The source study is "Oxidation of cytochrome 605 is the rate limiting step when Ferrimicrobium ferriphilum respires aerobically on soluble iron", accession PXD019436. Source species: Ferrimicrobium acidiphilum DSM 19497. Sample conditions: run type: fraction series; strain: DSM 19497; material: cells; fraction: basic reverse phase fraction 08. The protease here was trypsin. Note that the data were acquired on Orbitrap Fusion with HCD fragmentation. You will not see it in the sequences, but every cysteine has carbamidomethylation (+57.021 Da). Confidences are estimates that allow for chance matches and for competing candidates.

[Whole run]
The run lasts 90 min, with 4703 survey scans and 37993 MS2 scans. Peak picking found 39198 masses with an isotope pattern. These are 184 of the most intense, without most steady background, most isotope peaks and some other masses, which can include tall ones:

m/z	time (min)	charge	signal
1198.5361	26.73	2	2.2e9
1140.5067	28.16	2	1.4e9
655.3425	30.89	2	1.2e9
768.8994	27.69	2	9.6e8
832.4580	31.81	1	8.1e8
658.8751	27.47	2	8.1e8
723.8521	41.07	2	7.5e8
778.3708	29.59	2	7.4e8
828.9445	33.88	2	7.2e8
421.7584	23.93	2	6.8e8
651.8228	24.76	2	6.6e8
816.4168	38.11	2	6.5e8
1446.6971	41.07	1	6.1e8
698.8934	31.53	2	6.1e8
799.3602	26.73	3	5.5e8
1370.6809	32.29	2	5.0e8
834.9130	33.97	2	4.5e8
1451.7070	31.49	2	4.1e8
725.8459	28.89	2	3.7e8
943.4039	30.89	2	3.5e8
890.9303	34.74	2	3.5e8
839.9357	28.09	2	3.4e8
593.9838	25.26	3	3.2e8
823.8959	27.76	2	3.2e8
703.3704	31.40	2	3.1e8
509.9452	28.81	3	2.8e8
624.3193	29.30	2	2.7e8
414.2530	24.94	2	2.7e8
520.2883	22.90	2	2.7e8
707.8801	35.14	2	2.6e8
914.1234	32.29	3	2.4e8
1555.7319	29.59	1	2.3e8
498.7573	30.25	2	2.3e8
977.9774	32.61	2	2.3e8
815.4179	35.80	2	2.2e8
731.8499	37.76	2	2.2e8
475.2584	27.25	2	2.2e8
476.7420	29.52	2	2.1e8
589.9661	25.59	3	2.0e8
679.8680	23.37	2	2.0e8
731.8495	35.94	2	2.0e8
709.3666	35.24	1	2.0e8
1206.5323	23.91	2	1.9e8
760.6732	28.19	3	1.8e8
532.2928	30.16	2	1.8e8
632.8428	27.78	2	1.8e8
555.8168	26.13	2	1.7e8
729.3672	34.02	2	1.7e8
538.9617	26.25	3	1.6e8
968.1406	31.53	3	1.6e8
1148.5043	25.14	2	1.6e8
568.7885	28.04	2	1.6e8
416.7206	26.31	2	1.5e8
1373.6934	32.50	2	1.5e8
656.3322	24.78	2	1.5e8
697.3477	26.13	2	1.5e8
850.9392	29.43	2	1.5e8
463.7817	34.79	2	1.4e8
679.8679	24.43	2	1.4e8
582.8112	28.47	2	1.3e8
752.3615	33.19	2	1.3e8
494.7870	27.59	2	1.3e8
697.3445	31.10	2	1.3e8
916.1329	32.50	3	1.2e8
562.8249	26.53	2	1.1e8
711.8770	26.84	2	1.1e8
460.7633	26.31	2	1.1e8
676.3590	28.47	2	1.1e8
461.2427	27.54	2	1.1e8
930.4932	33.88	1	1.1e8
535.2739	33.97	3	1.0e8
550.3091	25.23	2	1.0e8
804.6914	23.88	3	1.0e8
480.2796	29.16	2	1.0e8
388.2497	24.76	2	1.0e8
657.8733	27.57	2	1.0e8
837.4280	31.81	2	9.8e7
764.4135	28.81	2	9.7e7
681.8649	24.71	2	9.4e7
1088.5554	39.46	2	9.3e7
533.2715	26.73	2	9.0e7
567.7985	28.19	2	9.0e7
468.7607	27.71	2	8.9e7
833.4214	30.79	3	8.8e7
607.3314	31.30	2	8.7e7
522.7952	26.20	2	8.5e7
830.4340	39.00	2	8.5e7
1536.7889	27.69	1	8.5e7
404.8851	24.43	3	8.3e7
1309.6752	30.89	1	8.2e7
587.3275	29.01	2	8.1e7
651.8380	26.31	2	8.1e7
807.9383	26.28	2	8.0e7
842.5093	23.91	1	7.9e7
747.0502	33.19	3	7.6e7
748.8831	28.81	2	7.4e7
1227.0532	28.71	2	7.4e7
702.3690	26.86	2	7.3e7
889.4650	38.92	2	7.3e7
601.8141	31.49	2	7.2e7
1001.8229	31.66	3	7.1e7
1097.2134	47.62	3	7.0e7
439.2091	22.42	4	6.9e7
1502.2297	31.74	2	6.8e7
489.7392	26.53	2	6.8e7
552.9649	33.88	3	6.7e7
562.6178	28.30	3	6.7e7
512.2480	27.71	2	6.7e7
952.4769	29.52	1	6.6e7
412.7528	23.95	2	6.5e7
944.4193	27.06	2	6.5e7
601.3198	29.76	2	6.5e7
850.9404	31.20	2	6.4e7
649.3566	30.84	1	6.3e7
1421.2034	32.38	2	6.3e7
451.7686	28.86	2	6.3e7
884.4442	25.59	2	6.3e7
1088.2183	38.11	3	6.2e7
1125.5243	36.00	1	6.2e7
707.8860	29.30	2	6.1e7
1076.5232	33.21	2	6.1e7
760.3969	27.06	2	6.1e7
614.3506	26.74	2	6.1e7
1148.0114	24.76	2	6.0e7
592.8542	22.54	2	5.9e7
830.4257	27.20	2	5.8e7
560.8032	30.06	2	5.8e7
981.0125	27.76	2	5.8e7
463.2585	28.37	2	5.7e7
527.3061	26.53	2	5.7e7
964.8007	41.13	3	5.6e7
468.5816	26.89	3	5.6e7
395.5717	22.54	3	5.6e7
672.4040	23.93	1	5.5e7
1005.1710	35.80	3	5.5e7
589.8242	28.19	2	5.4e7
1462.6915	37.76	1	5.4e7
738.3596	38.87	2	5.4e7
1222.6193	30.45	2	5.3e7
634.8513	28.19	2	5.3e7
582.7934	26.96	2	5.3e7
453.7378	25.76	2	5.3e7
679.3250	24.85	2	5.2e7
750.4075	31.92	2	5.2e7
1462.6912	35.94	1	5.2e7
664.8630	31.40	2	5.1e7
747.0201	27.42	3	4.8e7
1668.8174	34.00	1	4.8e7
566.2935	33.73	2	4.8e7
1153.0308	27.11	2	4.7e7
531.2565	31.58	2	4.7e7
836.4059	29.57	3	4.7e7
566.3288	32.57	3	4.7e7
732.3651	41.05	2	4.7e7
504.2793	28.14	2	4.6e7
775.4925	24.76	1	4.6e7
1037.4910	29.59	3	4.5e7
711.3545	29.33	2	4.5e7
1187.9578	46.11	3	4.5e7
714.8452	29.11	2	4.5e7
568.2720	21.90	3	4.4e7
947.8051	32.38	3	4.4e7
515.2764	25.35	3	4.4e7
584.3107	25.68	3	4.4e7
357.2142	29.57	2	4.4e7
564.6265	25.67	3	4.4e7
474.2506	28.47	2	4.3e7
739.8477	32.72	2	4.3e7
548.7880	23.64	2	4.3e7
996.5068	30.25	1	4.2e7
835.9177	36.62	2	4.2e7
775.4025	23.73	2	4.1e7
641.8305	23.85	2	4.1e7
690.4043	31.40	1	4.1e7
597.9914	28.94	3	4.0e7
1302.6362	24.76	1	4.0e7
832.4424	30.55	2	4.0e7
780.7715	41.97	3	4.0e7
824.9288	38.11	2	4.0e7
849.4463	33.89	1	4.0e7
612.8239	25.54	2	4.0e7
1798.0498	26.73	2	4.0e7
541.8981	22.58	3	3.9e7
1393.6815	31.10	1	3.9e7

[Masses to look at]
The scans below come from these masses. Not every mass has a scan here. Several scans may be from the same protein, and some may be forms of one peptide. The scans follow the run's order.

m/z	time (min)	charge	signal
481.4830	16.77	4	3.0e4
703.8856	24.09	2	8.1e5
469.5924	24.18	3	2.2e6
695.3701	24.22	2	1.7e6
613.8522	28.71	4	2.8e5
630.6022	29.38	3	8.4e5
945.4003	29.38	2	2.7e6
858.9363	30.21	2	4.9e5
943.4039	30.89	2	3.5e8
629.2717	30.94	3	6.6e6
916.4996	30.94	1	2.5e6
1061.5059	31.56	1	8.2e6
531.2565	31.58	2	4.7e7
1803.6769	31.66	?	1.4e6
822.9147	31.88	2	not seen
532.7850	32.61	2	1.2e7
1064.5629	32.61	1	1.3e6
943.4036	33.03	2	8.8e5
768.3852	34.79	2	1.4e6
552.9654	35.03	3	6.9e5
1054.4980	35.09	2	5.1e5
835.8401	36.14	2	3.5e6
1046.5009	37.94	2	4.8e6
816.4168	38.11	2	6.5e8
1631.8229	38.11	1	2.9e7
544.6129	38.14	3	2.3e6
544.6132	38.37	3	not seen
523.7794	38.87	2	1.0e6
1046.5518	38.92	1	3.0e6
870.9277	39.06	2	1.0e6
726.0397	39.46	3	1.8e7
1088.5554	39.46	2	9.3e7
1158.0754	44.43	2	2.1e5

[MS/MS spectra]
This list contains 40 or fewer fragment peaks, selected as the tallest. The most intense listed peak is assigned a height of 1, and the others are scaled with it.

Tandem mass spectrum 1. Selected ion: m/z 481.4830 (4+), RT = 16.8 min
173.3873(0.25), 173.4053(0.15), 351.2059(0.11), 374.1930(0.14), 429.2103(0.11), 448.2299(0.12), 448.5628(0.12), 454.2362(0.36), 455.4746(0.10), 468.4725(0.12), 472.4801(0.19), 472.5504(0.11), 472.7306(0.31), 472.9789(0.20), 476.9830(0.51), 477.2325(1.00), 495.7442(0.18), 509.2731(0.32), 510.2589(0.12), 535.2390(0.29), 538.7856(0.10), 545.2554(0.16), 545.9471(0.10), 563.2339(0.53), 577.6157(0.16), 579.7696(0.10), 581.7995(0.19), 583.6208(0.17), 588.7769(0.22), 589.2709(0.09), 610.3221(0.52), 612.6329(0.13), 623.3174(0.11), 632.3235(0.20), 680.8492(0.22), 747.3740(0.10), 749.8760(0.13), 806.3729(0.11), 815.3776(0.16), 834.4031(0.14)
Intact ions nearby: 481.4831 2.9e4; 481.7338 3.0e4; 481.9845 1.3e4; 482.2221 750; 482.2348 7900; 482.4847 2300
Peak labels: y3 351.2059, y7++ 374.1930, y14+++ 454.2362, precursor-H2O++++ 476.9830, precursor-NH3++++ 477.2325, y5 509.2731, a5 535.2390, b11++ 545.2554, b5 563.2339, b12-H2O++ 579.7696, y12++ 581.7995, y17+++ 583.6208, b12++ 588.7769, y6 610.3221, y18+++ 612.6329, y13-H2O++ 623.3174, y13++ 632.3235, y14++ 680.8492, y7 747.3740, b17-H2O++ 806.3729, b17++ 815.3776, y8 834.4031
Sequence: SSNHHPTSGLASHTSAGFK
Confidence: 99%

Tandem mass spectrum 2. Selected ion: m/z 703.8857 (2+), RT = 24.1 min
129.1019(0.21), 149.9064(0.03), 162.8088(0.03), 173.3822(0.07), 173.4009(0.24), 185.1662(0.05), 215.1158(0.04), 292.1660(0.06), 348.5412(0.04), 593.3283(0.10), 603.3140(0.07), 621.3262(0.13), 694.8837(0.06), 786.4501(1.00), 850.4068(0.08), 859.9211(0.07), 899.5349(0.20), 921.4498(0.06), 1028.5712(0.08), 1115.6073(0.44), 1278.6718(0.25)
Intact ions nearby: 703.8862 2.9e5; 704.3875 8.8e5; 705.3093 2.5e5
Peak labels: b2 292.1660, a5 593.3283, b5-H2O 603.3140, b5 621.3262, precursor-H2O++ 694.8837, y7 786.4501, y8 899.5349, y9 1028.5712, y10 1115.6073, y11 1278.6718
Sequence: KYSEIPTVQSVR
Confidence: 90%

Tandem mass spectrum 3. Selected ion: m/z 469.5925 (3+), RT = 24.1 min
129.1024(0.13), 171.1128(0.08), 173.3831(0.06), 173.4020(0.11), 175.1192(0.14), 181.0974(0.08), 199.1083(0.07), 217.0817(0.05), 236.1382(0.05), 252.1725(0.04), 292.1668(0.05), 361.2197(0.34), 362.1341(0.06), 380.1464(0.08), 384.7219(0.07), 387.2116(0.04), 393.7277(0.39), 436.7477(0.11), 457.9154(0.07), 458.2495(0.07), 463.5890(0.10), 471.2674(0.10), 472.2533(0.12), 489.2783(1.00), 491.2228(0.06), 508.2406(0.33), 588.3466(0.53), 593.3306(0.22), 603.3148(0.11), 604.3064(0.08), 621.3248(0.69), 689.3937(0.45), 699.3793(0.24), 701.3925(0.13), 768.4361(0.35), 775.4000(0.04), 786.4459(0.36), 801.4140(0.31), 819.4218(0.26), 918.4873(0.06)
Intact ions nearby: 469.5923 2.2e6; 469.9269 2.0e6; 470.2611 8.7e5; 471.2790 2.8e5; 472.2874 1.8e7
The same neutral mass as scan 2, in a different charge state and at about the same time. Shared peaks include that scan's b2, b5 and y7.
Peak labels: internal PT-CO 171.1128, y1 175.1192, b3-H2O++ 181.0974, internal PT 199.1083, internal SE 217.0817, y4-H2O++ 236.1382, b2 292.1668, y3 361.2197, internal YSE-H2O 362.1341, internal YSE 380.1464, y7-H2O++ 384.7219, y7++ 393.7277, precursor-H2O+++ 463.5890, y4-H2O 471.2674, y4-NH3 472.2533, y4 489.2783, b4 508.2406, y5 588.3466, a5 593.3306, b5-H2O 603.3148, b5 621.3248, y6 689.3937, y7-H2O 768.4361, y7 786.4459, b7-H2O 801.4140, b7 819.4218, b8 918.4873
Sequence: KYSEIPTVQSVR
Confidence: 99%

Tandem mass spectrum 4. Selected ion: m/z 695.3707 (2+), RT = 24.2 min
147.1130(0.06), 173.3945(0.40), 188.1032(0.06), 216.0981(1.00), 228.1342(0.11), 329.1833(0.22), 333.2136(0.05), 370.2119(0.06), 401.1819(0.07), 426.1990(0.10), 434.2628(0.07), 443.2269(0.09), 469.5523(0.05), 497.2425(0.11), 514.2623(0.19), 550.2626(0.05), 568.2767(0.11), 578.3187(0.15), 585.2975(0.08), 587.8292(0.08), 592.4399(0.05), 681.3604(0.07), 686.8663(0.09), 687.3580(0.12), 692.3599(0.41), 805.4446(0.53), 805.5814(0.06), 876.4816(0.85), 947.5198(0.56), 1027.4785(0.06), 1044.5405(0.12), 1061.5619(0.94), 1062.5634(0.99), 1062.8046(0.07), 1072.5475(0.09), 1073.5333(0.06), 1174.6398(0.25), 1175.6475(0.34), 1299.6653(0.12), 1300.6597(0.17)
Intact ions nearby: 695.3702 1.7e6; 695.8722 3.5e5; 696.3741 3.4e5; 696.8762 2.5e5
Peak labels: y1 147.1130, a2 188.1032, b2 216.0981, internal NI 228.1342, b3 329.1833, y3 333.2136, internal INAA 370.2119, b4-NH3 426.1990, y4 434.2628, b4 443.2269, b5-NH3 497.2425, b5 514.2623, b6-NH3 568.2767, y6 578.3187, b6 585.2975, y12++ 587.8292, b7-NH3 681.3604, precursor-NH3++ 686.8663, y7 692.3599, y8 805.4446, y9 876.4816, y10 947.5198, y11-NH3 1044.5405, y11 1061.5619, y11 13C 1062.5634, y12 1174.6398, y12 13C 1175.6475
Sequence: TNINAALNGSTSVK
Confidence: 99%

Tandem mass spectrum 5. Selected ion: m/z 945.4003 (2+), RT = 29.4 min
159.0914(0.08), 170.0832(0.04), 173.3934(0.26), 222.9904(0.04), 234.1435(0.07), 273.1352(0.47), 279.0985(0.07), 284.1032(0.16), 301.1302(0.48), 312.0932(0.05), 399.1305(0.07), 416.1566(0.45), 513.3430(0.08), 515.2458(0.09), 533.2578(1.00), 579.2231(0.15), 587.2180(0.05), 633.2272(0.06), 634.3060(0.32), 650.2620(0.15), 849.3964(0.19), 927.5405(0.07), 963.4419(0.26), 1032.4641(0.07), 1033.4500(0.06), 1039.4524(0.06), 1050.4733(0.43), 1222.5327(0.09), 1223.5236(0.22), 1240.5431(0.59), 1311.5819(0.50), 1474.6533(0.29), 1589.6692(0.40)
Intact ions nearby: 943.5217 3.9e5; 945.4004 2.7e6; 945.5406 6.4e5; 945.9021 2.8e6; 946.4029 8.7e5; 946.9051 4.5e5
Peak labels: imm W 159.0914, y2 234.1435, a2 273.1352, internal DY 279.0985, b2-NH3 284.1032, b2 301.1302, b3-NH3 399.1305, b3 416.1566, y5-H2O 515.2458, y5 533.2578, b4 579.2231, b5-NH3 633.2272, y6 634.3060, b5 650.2620, y8 849.3964, y9 963.4419, y10-H2O 1032.4641, y10-NH3 1033.4500, y10 1050.4733, y11-H2O 1222.5327, y11-NH3 1223.5236, y11 1240.5431, y12 1311.5819, y13 1474.6533, y14 1589.6692
Sequence: NWDYAW(kyn)SNSQTPSDSK
Confidence: 90%

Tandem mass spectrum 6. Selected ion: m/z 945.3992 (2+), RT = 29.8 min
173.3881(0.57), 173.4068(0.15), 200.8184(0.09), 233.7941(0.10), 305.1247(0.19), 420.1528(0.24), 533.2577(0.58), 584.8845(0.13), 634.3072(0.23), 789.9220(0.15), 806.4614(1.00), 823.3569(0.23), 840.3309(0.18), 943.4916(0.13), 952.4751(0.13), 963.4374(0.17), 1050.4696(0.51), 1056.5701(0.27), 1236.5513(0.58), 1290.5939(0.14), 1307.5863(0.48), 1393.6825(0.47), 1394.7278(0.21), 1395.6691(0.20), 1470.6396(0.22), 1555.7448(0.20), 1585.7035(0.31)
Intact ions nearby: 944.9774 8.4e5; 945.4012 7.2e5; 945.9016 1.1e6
Same precursor as scan 5 and at about the same time. A modification may sit on another residue here, which would move the fragments between the two sites. Shared peaks include that scan's y5, y6, y9 and y10.
Peak labels: b2 305.1247, b3 420.1528, y5 533.2577, y6 634.3072, b6 840.3309, y9 963.4374, y10 1050.4696, y11 1236.5513, y12 1307.5863, y13 1470.6396
Sequence: NW(kyn)DYAWSNSQTPSDSK
Confidence: 90%

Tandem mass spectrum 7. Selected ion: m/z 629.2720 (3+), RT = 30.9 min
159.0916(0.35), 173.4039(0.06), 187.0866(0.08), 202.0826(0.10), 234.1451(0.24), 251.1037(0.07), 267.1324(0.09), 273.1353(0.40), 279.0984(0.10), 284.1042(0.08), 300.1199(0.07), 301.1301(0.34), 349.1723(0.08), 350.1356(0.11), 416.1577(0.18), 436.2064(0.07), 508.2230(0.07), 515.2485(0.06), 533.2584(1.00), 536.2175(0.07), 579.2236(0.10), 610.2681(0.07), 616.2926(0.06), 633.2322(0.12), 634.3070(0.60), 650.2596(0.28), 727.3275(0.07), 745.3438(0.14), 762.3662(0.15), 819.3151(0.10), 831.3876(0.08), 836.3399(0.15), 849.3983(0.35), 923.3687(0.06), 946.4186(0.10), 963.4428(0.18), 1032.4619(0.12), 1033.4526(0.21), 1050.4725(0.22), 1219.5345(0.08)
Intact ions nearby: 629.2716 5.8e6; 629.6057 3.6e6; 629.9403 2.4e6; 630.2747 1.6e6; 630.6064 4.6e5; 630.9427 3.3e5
Relative to scan 6, the neutral mass is about 3.99 Da lighter. The peaks in common include scan 6's y5, y6, y9 and y10. Moved by the same mass: scan 6's b2 to 301.1301, b3 to 416.1577, b6 to 836.3399.
Peak labels: imm W 159.0916, internal SN 202.0826, y2 234.1451, internal DY-CO 251.1037, y5++ 267.1324, a2 273.1353, internal DY 279.0984, b2-NH3 284.1042, internal PSD 300.1199, b2 301.1301, y3 349.1723, internal DYA 350.1356, b3 416.1577, y4 436.2064, internal YAWS 508.2230, y5-H2O 515.2485, y5 533.2584, internal WDYA 536.2175, b4 579.2236, y11-NH3++ 610.2681, y6-H2O 616.2926, b5-NH3 633.2322, y6 634.3070, b5 650.2596, y7-NH3 745.3438, y7 762.3662, b6-NH3 819.3151, y8-H2O 831.3876, b6 836.3399, y8 849.3983, b7 923.3687, y9-NH3 946.4186, y9 963.4428, y10-H2O 1032.4619, y10-NH3 1033.4526, y10 1050.4725, y11-NH3 1219.5345
Sequence: NWDYAWSNSQTPSDSK
Confidence: 99%

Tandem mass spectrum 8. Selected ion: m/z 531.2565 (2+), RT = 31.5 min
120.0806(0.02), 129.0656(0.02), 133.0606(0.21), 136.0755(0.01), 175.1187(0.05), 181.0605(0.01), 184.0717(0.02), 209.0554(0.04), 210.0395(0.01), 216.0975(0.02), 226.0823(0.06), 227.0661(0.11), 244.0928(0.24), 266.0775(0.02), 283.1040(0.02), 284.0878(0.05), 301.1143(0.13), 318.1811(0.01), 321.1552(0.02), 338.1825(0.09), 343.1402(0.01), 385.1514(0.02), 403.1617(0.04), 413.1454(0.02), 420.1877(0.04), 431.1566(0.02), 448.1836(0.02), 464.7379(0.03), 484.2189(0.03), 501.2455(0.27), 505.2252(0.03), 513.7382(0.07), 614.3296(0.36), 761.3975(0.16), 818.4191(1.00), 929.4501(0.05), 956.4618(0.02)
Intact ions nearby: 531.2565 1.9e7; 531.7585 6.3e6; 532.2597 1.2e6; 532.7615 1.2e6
Peak labels: imm F 120.0806, imm Y 136.0755, y1 175.1187, a2 216.0975, b2-H2O 226.0823, b2-NH3 227.0661, b2 244.0928, b3-H2O 283.1040, b3-NH3 284.0878, b3 301.1143, internal GFL 318.1811, y2-NH3 321.1552, y2 338.1825, a4 420.1877, b4-NH3 431.1566, b4 448.1836, y3-NH3 484.2189, y3 501.2455, y4 614.3296, y5 761.3975, y6 818.4191, y7-NH3 929.4501
Sequence: DQGFLYYR
Confidence: 99%

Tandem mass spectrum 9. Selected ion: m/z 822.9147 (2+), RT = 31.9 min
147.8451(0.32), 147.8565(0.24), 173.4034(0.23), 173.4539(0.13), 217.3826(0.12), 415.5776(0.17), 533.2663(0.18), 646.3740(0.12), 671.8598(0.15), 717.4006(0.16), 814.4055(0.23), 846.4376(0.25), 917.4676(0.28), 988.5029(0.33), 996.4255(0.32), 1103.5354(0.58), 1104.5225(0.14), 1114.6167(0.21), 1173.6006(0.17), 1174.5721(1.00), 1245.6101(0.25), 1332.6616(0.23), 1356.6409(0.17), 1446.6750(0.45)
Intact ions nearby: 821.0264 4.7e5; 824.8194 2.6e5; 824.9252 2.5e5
Peak labels: no ion series assigned
Sequence: no reliable match

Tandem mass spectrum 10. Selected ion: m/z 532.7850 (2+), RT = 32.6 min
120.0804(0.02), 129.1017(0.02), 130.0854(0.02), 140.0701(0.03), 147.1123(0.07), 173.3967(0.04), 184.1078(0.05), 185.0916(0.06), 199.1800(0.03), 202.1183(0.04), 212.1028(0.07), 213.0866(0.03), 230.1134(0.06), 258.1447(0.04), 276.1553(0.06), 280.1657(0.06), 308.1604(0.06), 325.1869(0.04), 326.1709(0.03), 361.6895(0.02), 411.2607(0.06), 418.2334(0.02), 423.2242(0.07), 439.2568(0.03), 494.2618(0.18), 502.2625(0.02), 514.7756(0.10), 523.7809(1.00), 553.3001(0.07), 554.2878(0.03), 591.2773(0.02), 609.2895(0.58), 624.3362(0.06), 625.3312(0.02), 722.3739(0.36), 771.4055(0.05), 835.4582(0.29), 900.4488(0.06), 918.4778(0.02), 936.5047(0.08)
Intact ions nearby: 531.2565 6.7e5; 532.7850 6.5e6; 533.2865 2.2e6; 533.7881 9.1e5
Peak labels: imm F 120.0804, y1-H2O 129.1017, y1-NH3 130.0854, y1 147.1123, a2 202.1183, b2-H2O 212.1028, b2-NH3 213.0866, b2 230.1134, y2-H2O 258.1447, y2 276.1553, b3-H2O 325.1869, b3-NH3 326.1709, y6++ 361.6895, y7++ 418.2334, y3 423.2242, b4-NH3 439.2568, y4 494.2618, precursor-H2O++ 523.7809, b5-H2O 553.3001, b5-NH3 554.2878, y5-H2O 591.2773, y5 609.2895, b6-H2O 624.3362, y6 722.3739, b7-H2O 771.4055, y7 835.4582, b8-H2O 900.4488, y8 936.5047
Sequence: QTLIN(deam)AFEK
Confidence: 99%

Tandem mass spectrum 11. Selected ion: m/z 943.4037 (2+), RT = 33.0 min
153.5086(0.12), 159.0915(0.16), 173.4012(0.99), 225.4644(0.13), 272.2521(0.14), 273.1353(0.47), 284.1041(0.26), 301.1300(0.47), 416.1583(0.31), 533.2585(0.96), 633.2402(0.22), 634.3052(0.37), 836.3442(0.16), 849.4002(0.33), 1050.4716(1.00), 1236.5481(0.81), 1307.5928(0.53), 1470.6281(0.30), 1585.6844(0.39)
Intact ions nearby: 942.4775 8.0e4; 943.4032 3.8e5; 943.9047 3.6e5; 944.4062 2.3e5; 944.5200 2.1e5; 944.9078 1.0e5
Same neutral mass as scan 7, at another charge, but 2 min later. Shared peaks include that scan's b2, b3, b6, y5, y6, y8 and y10.
Peak labels: imm W 159.0915, a2 273.1353, b2-NH3 284.1041, b2 301.1300, b3 416.1583, y5 533.2585, b5-NH3 633.2402, y6 634.3052, b6 836.3442, y8 849.4002, y10 1050.4716, y11 1236.5481, y12 1307.5928, y14 1585.6844
Sequence: NWDYAWSNSQTPSDSK
Confidence: 99%

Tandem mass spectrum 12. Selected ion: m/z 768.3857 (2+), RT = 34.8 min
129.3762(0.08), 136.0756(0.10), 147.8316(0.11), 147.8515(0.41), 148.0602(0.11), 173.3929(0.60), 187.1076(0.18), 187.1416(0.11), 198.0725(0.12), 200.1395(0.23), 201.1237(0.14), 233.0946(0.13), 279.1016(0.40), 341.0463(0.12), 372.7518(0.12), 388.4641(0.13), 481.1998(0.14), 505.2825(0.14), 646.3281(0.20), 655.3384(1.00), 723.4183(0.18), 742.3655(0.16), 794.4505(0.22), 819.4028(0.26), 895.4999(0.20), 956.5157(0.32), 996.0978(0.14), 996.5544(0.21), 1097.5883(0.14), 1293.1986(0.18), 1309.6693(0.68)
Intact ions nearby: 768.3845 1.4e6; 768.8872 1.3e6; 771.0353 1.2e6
Peak labels: y1 148.0602, b2 201.1237, y2 279.1016, y4 481.1998, y8 819.4028, b11 956.5157
Sequence: SLITSGASPAAVTTME
Confidence: 90%

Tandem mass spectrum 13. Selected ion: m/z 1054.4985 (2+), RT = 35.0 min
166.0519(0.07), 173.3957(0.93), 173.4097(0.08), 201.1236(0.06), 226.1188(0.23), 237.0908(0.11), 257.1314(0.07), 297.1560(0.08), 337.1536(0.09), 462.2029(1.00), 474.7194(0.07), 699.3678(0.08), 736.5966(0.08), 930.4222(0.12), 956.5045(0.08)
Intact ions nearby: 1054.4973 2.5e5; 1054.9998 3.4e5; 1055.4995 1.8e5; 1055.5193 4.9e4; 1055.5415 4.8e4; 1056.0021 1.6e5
Peak labels: y1 166.0519, b2 201.1236, internal PQ 226.1188, y2 237.0908, internal PQA 297.1560, y4 462.2029, b8-H2O 699.3678, b11 956.5045
Sequence: SLITSGASPAAVTTMEEPQAM(ox)
Confidence: 90%

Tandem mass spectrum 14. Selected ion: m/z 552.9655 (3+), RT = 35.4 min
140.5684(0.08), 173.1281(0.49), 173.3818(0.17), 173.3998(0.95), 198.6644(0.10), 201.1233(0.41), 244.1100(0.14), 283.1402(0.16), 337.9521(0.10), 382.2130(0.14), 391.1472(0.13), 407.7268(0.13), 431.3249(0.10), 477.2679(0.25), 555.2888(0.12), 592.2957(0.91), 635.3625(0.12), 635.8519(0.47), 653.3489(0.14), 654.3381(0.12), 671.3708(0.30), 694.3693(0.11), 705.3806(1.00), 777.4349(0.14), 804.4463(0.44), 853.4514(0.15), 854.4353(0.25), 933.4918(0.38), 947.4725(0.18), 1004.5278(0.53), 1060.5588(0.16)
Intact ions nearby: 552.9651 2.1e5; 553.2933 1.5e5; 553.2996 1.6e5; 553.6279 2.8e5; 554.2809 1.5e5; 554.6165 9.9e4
Peak labels: a2 173.1281, b2 201.1233, internal APN 283.1402, y4 477.2679, y5 592.2957, y6 705.3806, y7 804.4463, b9 853.4514, y8 933.4918, y9 1004.5278
Sequence: SLAPNAVAEVIDTQTK
Confidence: 90%

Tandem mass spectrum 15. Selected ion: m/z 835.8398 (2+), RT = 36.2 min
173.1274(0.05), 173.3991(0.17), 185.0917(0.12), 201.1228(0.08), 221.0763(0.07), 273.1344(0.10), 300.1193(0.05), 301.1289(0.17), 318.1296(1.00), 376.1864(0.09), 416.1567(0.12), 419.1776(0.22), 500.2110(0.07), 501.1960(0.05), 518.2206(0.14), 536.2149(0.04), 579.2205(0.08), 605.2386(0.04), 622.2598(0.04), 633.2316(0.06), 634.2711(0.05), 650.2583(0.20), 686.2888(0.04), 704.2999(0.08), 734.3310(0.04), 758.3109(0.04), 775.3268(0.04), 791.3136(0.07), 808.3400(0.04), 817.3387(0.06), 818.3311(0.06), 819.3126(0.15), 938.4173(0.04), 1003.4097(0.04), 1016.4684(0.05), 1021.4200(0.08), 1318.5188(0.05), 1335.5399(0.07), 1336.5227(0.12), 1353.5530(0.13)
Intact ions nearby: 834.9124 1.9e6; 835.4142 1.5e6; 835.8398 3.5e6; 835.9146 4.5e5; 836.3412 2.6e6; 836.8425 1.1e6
Relative to scan 11, the neutral mass is about 215.13 Da lighter. The peaks in common include scan 11's b2 and b3. Moved by the same mass: scan 11's y5 to 318.1296 (y3 here), y6 to 419.1776 (y4 here), y8 to 634.2711 (y6 here), y11 to 1021.4200 (y9 here).
Peak labels: internal PS 185.0917, y2 221.0763, a2 273.1344, y3-H2O 300.1193, b2 301.1289, y3 318.1296, b3 416.1567, y4 419.1776, internal WDYA 536.2149, b4 579.2205, a5 622.2598, b5-NH3 633.2316, y6 634.2711, b5 650.2583, y8-H2O 817.3387, b6-H2O 818.3311, b6-NH3 819.3126, y9-H2O 1003.4097, y9 1021.4200, b11-H2O 1335.5399, b11-NH3 1336.5227, b11 1353.5530
Sequence: NWDYAWSNSQTPSD
Confidence: 99%

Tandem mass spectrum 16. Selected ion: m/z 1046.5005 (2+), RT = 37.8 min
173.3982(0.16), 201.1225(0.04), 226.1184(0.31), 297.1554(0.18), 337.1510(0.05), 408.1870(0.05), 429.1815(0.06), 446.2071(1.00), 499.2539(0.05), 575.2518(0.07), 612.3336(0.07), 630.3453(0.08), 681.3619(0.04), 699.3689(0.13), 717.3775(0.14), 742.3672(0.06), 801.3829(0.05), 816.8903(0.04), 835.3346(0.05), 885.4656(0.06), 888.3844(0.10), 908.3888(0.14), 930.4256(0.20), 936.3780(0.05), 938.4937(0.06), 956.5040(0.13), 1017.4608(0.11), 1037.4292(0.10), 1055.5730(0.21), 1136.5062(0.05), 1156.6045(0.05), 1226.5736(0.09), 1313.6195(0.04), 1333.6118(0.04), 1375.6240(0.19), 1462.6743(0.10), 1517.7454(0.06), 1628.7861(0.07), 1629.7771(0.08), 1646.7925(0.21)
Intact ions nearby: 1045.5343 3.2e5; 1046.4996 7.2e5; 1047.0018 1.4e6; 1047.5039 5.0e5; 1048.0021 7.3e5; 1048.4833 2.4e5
Against scan 13, this peptide measures about 16.00 Da lighter. The peaks in common include scan 13's b2 and b11. Moved by the same mass: scan 13's y4 to 446.2071.
Peak labels: b2 201.1225, internal PQ 226.1184, internal PQA 297.1554, y4-NH3 429.1815, y4 446.2071, y5 575.2518, b7-H2O 612.3336, b7 630.3453, b8-H2O 699.3689, b8 717.3775, y7 835.3346, b10 885.4656, y8 936.3780, b11-H2O 938.4937, b11 956.5040, y9 1037.4292, b12 1055.5730, y10 1136.5062, y13 1375.6240, b16 1517.7454, b17-H2O 1628.7861, b17-H2O 13C 1629.7771, b17 1646.7925
Sequence: SLITSGASPAAVTTMEEPQAM
Confidence: 99%

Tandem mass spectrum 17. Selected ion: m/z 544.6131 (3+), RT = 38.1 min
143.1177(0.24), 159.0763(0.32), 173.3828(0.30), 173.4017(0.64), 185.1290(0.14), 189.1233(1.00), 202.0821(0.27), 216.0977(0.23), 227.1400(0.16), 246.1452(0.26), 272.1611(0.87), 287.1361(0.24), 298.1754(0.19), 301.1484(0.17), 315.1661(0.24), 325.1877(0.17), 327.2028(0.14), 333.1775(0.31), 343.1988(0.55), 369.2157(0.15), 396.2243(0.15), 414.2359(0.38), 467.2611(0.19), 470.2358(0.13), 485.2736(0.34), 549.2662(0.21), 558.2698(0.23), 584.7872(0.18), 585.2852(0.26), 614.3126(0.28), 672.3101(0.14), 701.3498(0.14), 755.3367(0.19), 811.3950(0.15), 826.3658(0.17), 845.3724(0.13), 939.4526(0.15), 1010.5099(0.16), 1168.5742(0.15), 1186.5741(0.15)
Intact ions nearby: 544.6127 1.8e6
Peak labels: b2 159.0763, internal AL 185.1290, y2 189.1233, internal SGG 202.0821, internal SQ 216.0977, y3 246.1452, b3 272.1611, internal SQA 287.1361, y4-H2O 315.1661, b4-H2O 325.1877, internal ALAA 327.2028, y4 333.1775, b4 343.1988, b5-H2O 396.2243, b5 414.2359, b6-H2O 467.2611, b6 485.2736, b7 614.3126, b8 701.3498, b9-H2O 811.3950, b13 1186.5741
Sequence: SALAAAESQANTALSGGL
Confidence: 99%

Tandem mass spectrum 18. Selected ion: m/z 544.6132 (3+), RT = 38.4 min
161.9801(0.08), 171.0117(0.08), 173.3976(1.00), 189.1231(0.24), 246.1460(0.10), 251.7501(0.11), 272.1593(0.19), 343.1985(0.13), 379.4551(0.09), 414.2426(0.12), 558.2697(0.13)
Same precursor as scan 17 and at about the same time. Recurring here: scan 17's b3, b4, b5, y2 and y3.
Peak labels: y2 189.1231, y3 246.1460, b3 272.1593, b4 343.1985, b5 414.2426
Sequence: SALAAAESQANTALSGGL
Confidence: 90%

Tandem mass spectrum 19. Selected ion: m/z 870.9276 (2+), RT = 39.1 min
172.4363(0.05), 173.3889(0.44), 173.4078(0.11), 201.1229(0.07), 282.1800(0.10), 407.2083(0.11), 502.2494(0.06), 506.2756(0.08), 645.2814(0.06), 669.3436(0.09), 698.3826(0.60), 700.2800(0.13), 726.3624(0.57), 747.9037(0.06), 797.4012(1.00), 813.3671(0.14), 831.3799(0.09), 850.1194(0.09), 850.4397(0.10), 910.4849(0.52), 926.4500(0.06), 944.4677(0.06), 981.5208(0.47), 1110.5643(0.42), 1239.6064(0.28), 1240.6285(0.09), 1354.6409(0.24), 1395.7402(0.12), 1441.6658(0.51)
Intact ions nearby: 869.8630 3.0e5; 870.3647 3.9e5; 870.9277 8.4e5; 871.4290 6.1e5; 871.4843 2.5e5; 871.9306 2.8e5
Peak labels: b2 201.1229, b3-H2O 282.1800, y3 407.2083, b5 502.2494, y4 506.2756, y5 669.3436, y6 726.3624, y7 797.4012, b8-H2O 813.3671, b8 831.3799, y8 910.4849, b9-H2O 926.4500, b9 944.4677, y9 981.5208, y10 1110.5643, y11 1239.6064, y12 1354.6409, y13 1441.6658
Sequence: LSVSDEEAIAGYVMTR
Confidence: 99%

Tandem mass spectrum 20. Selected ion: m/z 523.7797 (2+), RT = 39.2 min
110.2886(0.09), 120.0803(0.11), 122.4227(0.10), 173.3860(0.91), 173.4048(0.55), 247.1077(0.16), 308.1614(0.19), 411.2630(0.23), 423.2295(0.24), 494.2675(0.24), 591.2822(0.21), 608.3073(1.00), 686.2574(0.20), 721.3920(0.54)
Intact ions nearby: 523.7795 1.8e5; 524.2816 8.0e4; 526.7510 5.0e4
Peak labels: imm F 120.0803, b3-H2O 308.1614, y3 423.2295, y4 494.2675, y5-NH3 591.2822, y5 608.3073, y6 721.3920
Sequence: (pyro)-QTLINAFEK
Confidence: 99%

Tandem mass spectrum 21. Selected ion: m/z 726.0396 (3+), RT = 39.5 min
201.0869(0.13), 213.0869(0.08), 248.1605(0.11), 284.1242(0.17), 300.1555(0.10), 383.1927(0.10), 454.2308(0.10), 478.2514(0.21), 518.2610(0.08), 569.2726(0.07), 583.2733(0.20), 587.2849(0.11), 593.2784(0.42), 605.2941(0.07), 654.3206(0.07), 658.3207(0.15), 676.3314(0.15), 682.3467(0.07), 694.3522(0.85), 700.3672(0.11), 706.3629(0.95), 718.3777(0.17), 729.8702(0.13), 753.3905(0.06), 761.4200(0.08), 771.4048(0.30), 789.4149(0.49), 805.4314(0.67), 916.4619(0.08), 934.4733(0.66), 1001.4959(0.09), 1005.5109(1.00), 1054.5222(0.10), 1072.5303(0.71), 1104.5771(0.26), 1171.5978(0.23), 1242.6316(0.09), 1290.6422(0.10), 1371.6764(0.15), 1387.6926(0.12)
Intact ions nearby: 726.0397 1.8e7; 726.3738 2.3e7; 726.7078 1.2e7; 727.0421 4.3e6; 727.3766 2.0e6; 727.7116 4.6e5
Peak labels: internal AE 201.0869, internal PN(deam) 213.0869, y2 248.1605, internal APN(deam) 284.1242, internal VAE 300.1555, internal PN(deam)AV 383.1927, internal PN(deam)AVA 454.2308, y4 478.2514, b5 518.2610, internal PN(deam)AVAE 583.2733, b6-H2O 587.2849, y5 593.2784, b6 605.2941, y13++ 694.3522, b7-H2O 700.3672, y6 706.3629, b7 718.3777, y14++ 729.8702, a8 761.4200, b8-H2O 771.4048, b8 789.4149, y7 805.4314, y8-H2O 916.4619, y8 934.4733, b10 1001.4959, y9 1005.5109, b11-H2O 1054.5222, b11 1072.5303, y10 1104.5771, b12 1171.5978, b13 1242.6316, y12 1290.6422, b14 1371.6764, y13 1387.6926
Sequence: LSGPYSLAPN(deam)AVAEVIDTQ(deam)TK
Confidence: 99%

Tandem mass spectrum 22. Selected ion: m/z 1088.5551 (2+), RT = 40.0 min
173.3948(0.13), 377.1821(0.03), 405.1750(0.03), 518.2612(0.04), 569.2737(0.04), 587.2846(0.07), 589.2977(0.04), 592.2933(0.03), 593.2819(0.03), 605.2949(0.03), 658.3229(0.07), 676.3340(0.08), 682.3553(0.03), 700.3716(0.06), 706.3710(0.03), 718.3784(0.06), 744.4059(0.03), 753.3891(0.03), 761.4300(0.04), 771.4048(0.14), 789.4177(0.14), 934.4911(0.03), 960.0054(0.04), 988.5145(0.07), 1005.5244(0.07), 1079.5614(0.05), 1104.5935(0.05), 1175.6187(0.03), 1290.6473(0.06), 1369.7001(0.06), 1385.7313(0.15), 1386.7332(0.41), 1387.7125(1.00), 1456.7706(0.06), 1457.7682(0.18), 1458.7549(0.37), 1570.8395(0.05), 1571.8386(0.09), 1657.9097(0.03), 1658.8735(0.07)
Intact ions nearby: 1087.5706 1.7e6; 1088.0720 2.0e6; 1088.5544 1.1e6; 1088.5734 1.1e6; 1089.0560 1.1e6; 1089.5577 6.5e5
The same neutral mass as scan 21, in a different charge state. Recurring here: scan 21's b8, y5, y6, y8, y9, y10, y12 and y13.
Peak labels: b5 518.2612, b6-H2O 587.2846, y5 593.2819, b6 605.2949, b7-H2O 700.3716, y6 706.3710, b7 718.3784, a8 761.4300, b8-H2O 771.4048, b8 789.4177, y8 934.4911, y18++ 960.0054, y19++ 988.5145, y9 1005.5244, precursor-H2O++ 1079.5614, y10 1104.5935, y11 1175.6187, y12 1290.6473, y13-H2O 1369.7001, y13 1387.7125, y14 1458.7549, y15 1571.8386, y16 1658.8735
Sequence: LSGPYSLAPN(deam)AVAEVIDTQ(deam)TK
Confidence: 98%

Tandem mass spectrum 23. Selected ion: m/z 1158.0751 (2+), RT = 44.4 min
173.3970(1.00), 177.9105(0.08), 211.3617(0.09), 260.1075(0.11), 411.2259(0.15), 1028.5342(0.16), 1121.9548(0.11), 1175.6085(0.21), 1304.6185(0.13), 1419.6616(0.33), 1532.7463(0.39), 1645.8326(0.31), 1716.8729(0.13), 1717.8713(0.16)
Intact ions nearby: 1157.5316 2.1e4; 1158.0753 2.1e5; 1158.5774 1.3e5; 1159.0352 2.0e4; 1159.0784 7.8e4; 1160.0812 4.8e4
Peak labels: b2 260.1075, internal PELA 411.2259, y19++ 1028.5342, y11 1175.6085, y13 1419.6616, y14 1532.7463, y15 1645.8326, y16 1716.8729, y16 13C 1717.8713
Sequence: MQPELAILDETDSGLDIDALR
Confidence: 90%

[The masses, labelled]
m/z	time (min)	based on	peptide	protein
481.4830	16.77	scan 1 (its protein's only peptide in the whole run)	SSNHHPTSGLASHTSAGFK	tsaD (rests on one peptide)
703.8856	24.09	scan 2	KYSEIPTVQSVR	Putative ABC transporter-binding protein (A0A0D8FQH5)
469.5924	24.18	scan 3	KYSEIPTVQSVR	Putative ABC transporter-binding protein (A0A0D8FQH5)
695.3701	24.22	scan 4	TNINAALNGSTSVK	Putative ABC transporter-binding protein (A0A0D8FQH5)
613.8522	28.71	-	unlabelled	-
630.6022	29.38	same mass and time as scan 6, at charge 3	NW(kyn)DYAWSNSQTPSDSK	Putative ABC transporter-binding protein (A0A0D8FQH5)
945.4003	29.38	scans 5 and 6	NWDYAW(kyn)SNSQTPSDSK	Putative ABC transporter-binding protein (A0A0D8FQH5)
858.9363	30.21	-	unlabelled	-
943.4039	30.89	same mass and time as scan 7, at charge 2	NWDYAWSNSQTPSDSK	Putative ABC transporter-binding protein (A0A0D8FQH5)
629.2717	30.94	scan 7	NWDYAWSNSQTPSDSK	Putative ABC transporter-binding protein (A0A0D8FQH5)
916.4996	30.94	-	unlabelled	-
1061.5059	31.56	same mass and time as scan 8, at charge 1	DQGFLYYR	Putative ABC transporter-binding protein (A0A0D8FQH5)
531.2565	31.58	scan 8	DQGFLYYR	Putative ABC transporter-binding protein (A0A0D8FQH5)
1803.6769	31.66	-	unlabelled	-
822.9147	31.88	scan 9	unlabelled	-
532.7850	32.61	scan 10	QTLIN(deam)AFEK	Putative ABC transporter-binding protein (A0A0D8FQH5)
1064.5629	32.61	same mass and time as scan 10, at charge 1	QTLIN(deam)AFEK	Putative ABC transporter-binding protein (A0A0D8FQH5)
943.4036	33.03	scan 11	NWDYAWSNSQTPSDSK	Putative ABC transporter-binding protein (A0A0D8FQH5)
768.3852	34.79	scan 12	SLITSGASPAAVTTME	Putative ABC transporter-binding protein (A0A0D8FQH5)
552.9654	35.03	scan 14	SLAPNAVAEVIDTQTK	Uncharacterized protein (A0A0D8FVC6)
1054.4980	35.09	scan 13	SLITSGASPAAVTTMEEPQAM(ox)	Putative ABC transporter-binding protein (A0A0D8FQH5)
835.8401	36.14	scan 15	NWDYAWSNSQTPSD	Putative ABC transporter-binding protein (A0A0D8FQH5)
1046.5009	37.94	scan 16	SLITSGASPAAVTTMEEPQAM	Putative ABC transporter-binding protein (A0A0D8FQH5)
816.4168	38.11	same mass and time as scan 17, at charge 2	SALAAAESQANTALSGGL	Putative ABC transporter-binding protein (A0A0D8FQH5)
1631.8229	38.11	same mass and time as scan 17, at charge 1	SALAAAESQANTALSGGL	Putative ABC transporter-binding protein (A0A0D8FQH5)
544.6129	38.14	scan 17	SALAAAESQANTALSGGL	Putative ABC transporter-binding protein (A0A0D8FQH5)
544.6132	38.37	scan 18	SALAAAESQANTALSGGL	Putative ABC transporter-binding protein (A0A0D8FQH5)
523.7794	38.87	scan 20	(pyro)-QTLINAFEK	Putative ABC transporter-binding protein (A0A0D8FQH5)
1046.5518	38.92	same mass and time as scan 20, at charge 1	(pyro)-QTLINAFEK	Putative ABC transporter-binding protein (A0A0D8FQH5)
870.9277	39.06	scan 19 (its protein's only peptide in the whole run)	LSVSDEEAIAGYVMTR	PilZ domain protein (A0A0D8FVW9) (rests on one peptide)
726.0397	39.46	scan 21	LSGPYSLAPN(deam)AVAEVIDTQ(deam)TK	Uncharacterized protein (A0A0D8FVC6)
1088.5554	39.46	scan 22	LSGPYSLAPN(deam)AVAEVIDTQ(deam)TK	Uncharacterized protein (A0A0D8FVC6)
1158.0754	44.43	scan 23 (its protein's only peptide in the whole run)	MQPELAILDETDSGLDIDALR	sufC1 (rests on one peptide)

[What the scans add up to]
- Scans 2, 3, 4, 5, 6, 7, 8, 10, 11, 12, 13, 15, 16, 17, 18 and 20: 9 peptides of Putative ABC transporter-binding protein (FEAC_27220, A0A0D8FQH5). These scans cover residues 66-74, 164-171, 255-275, 288-303, 363-374 and 414-445 of its 445 residues.
- Scans 14, 21 and 22: 2 peptides of Uncharacterized protein (FEAC_09450, A0A0D8FVC6). These scans cover residues 115-135 of its 888 residues.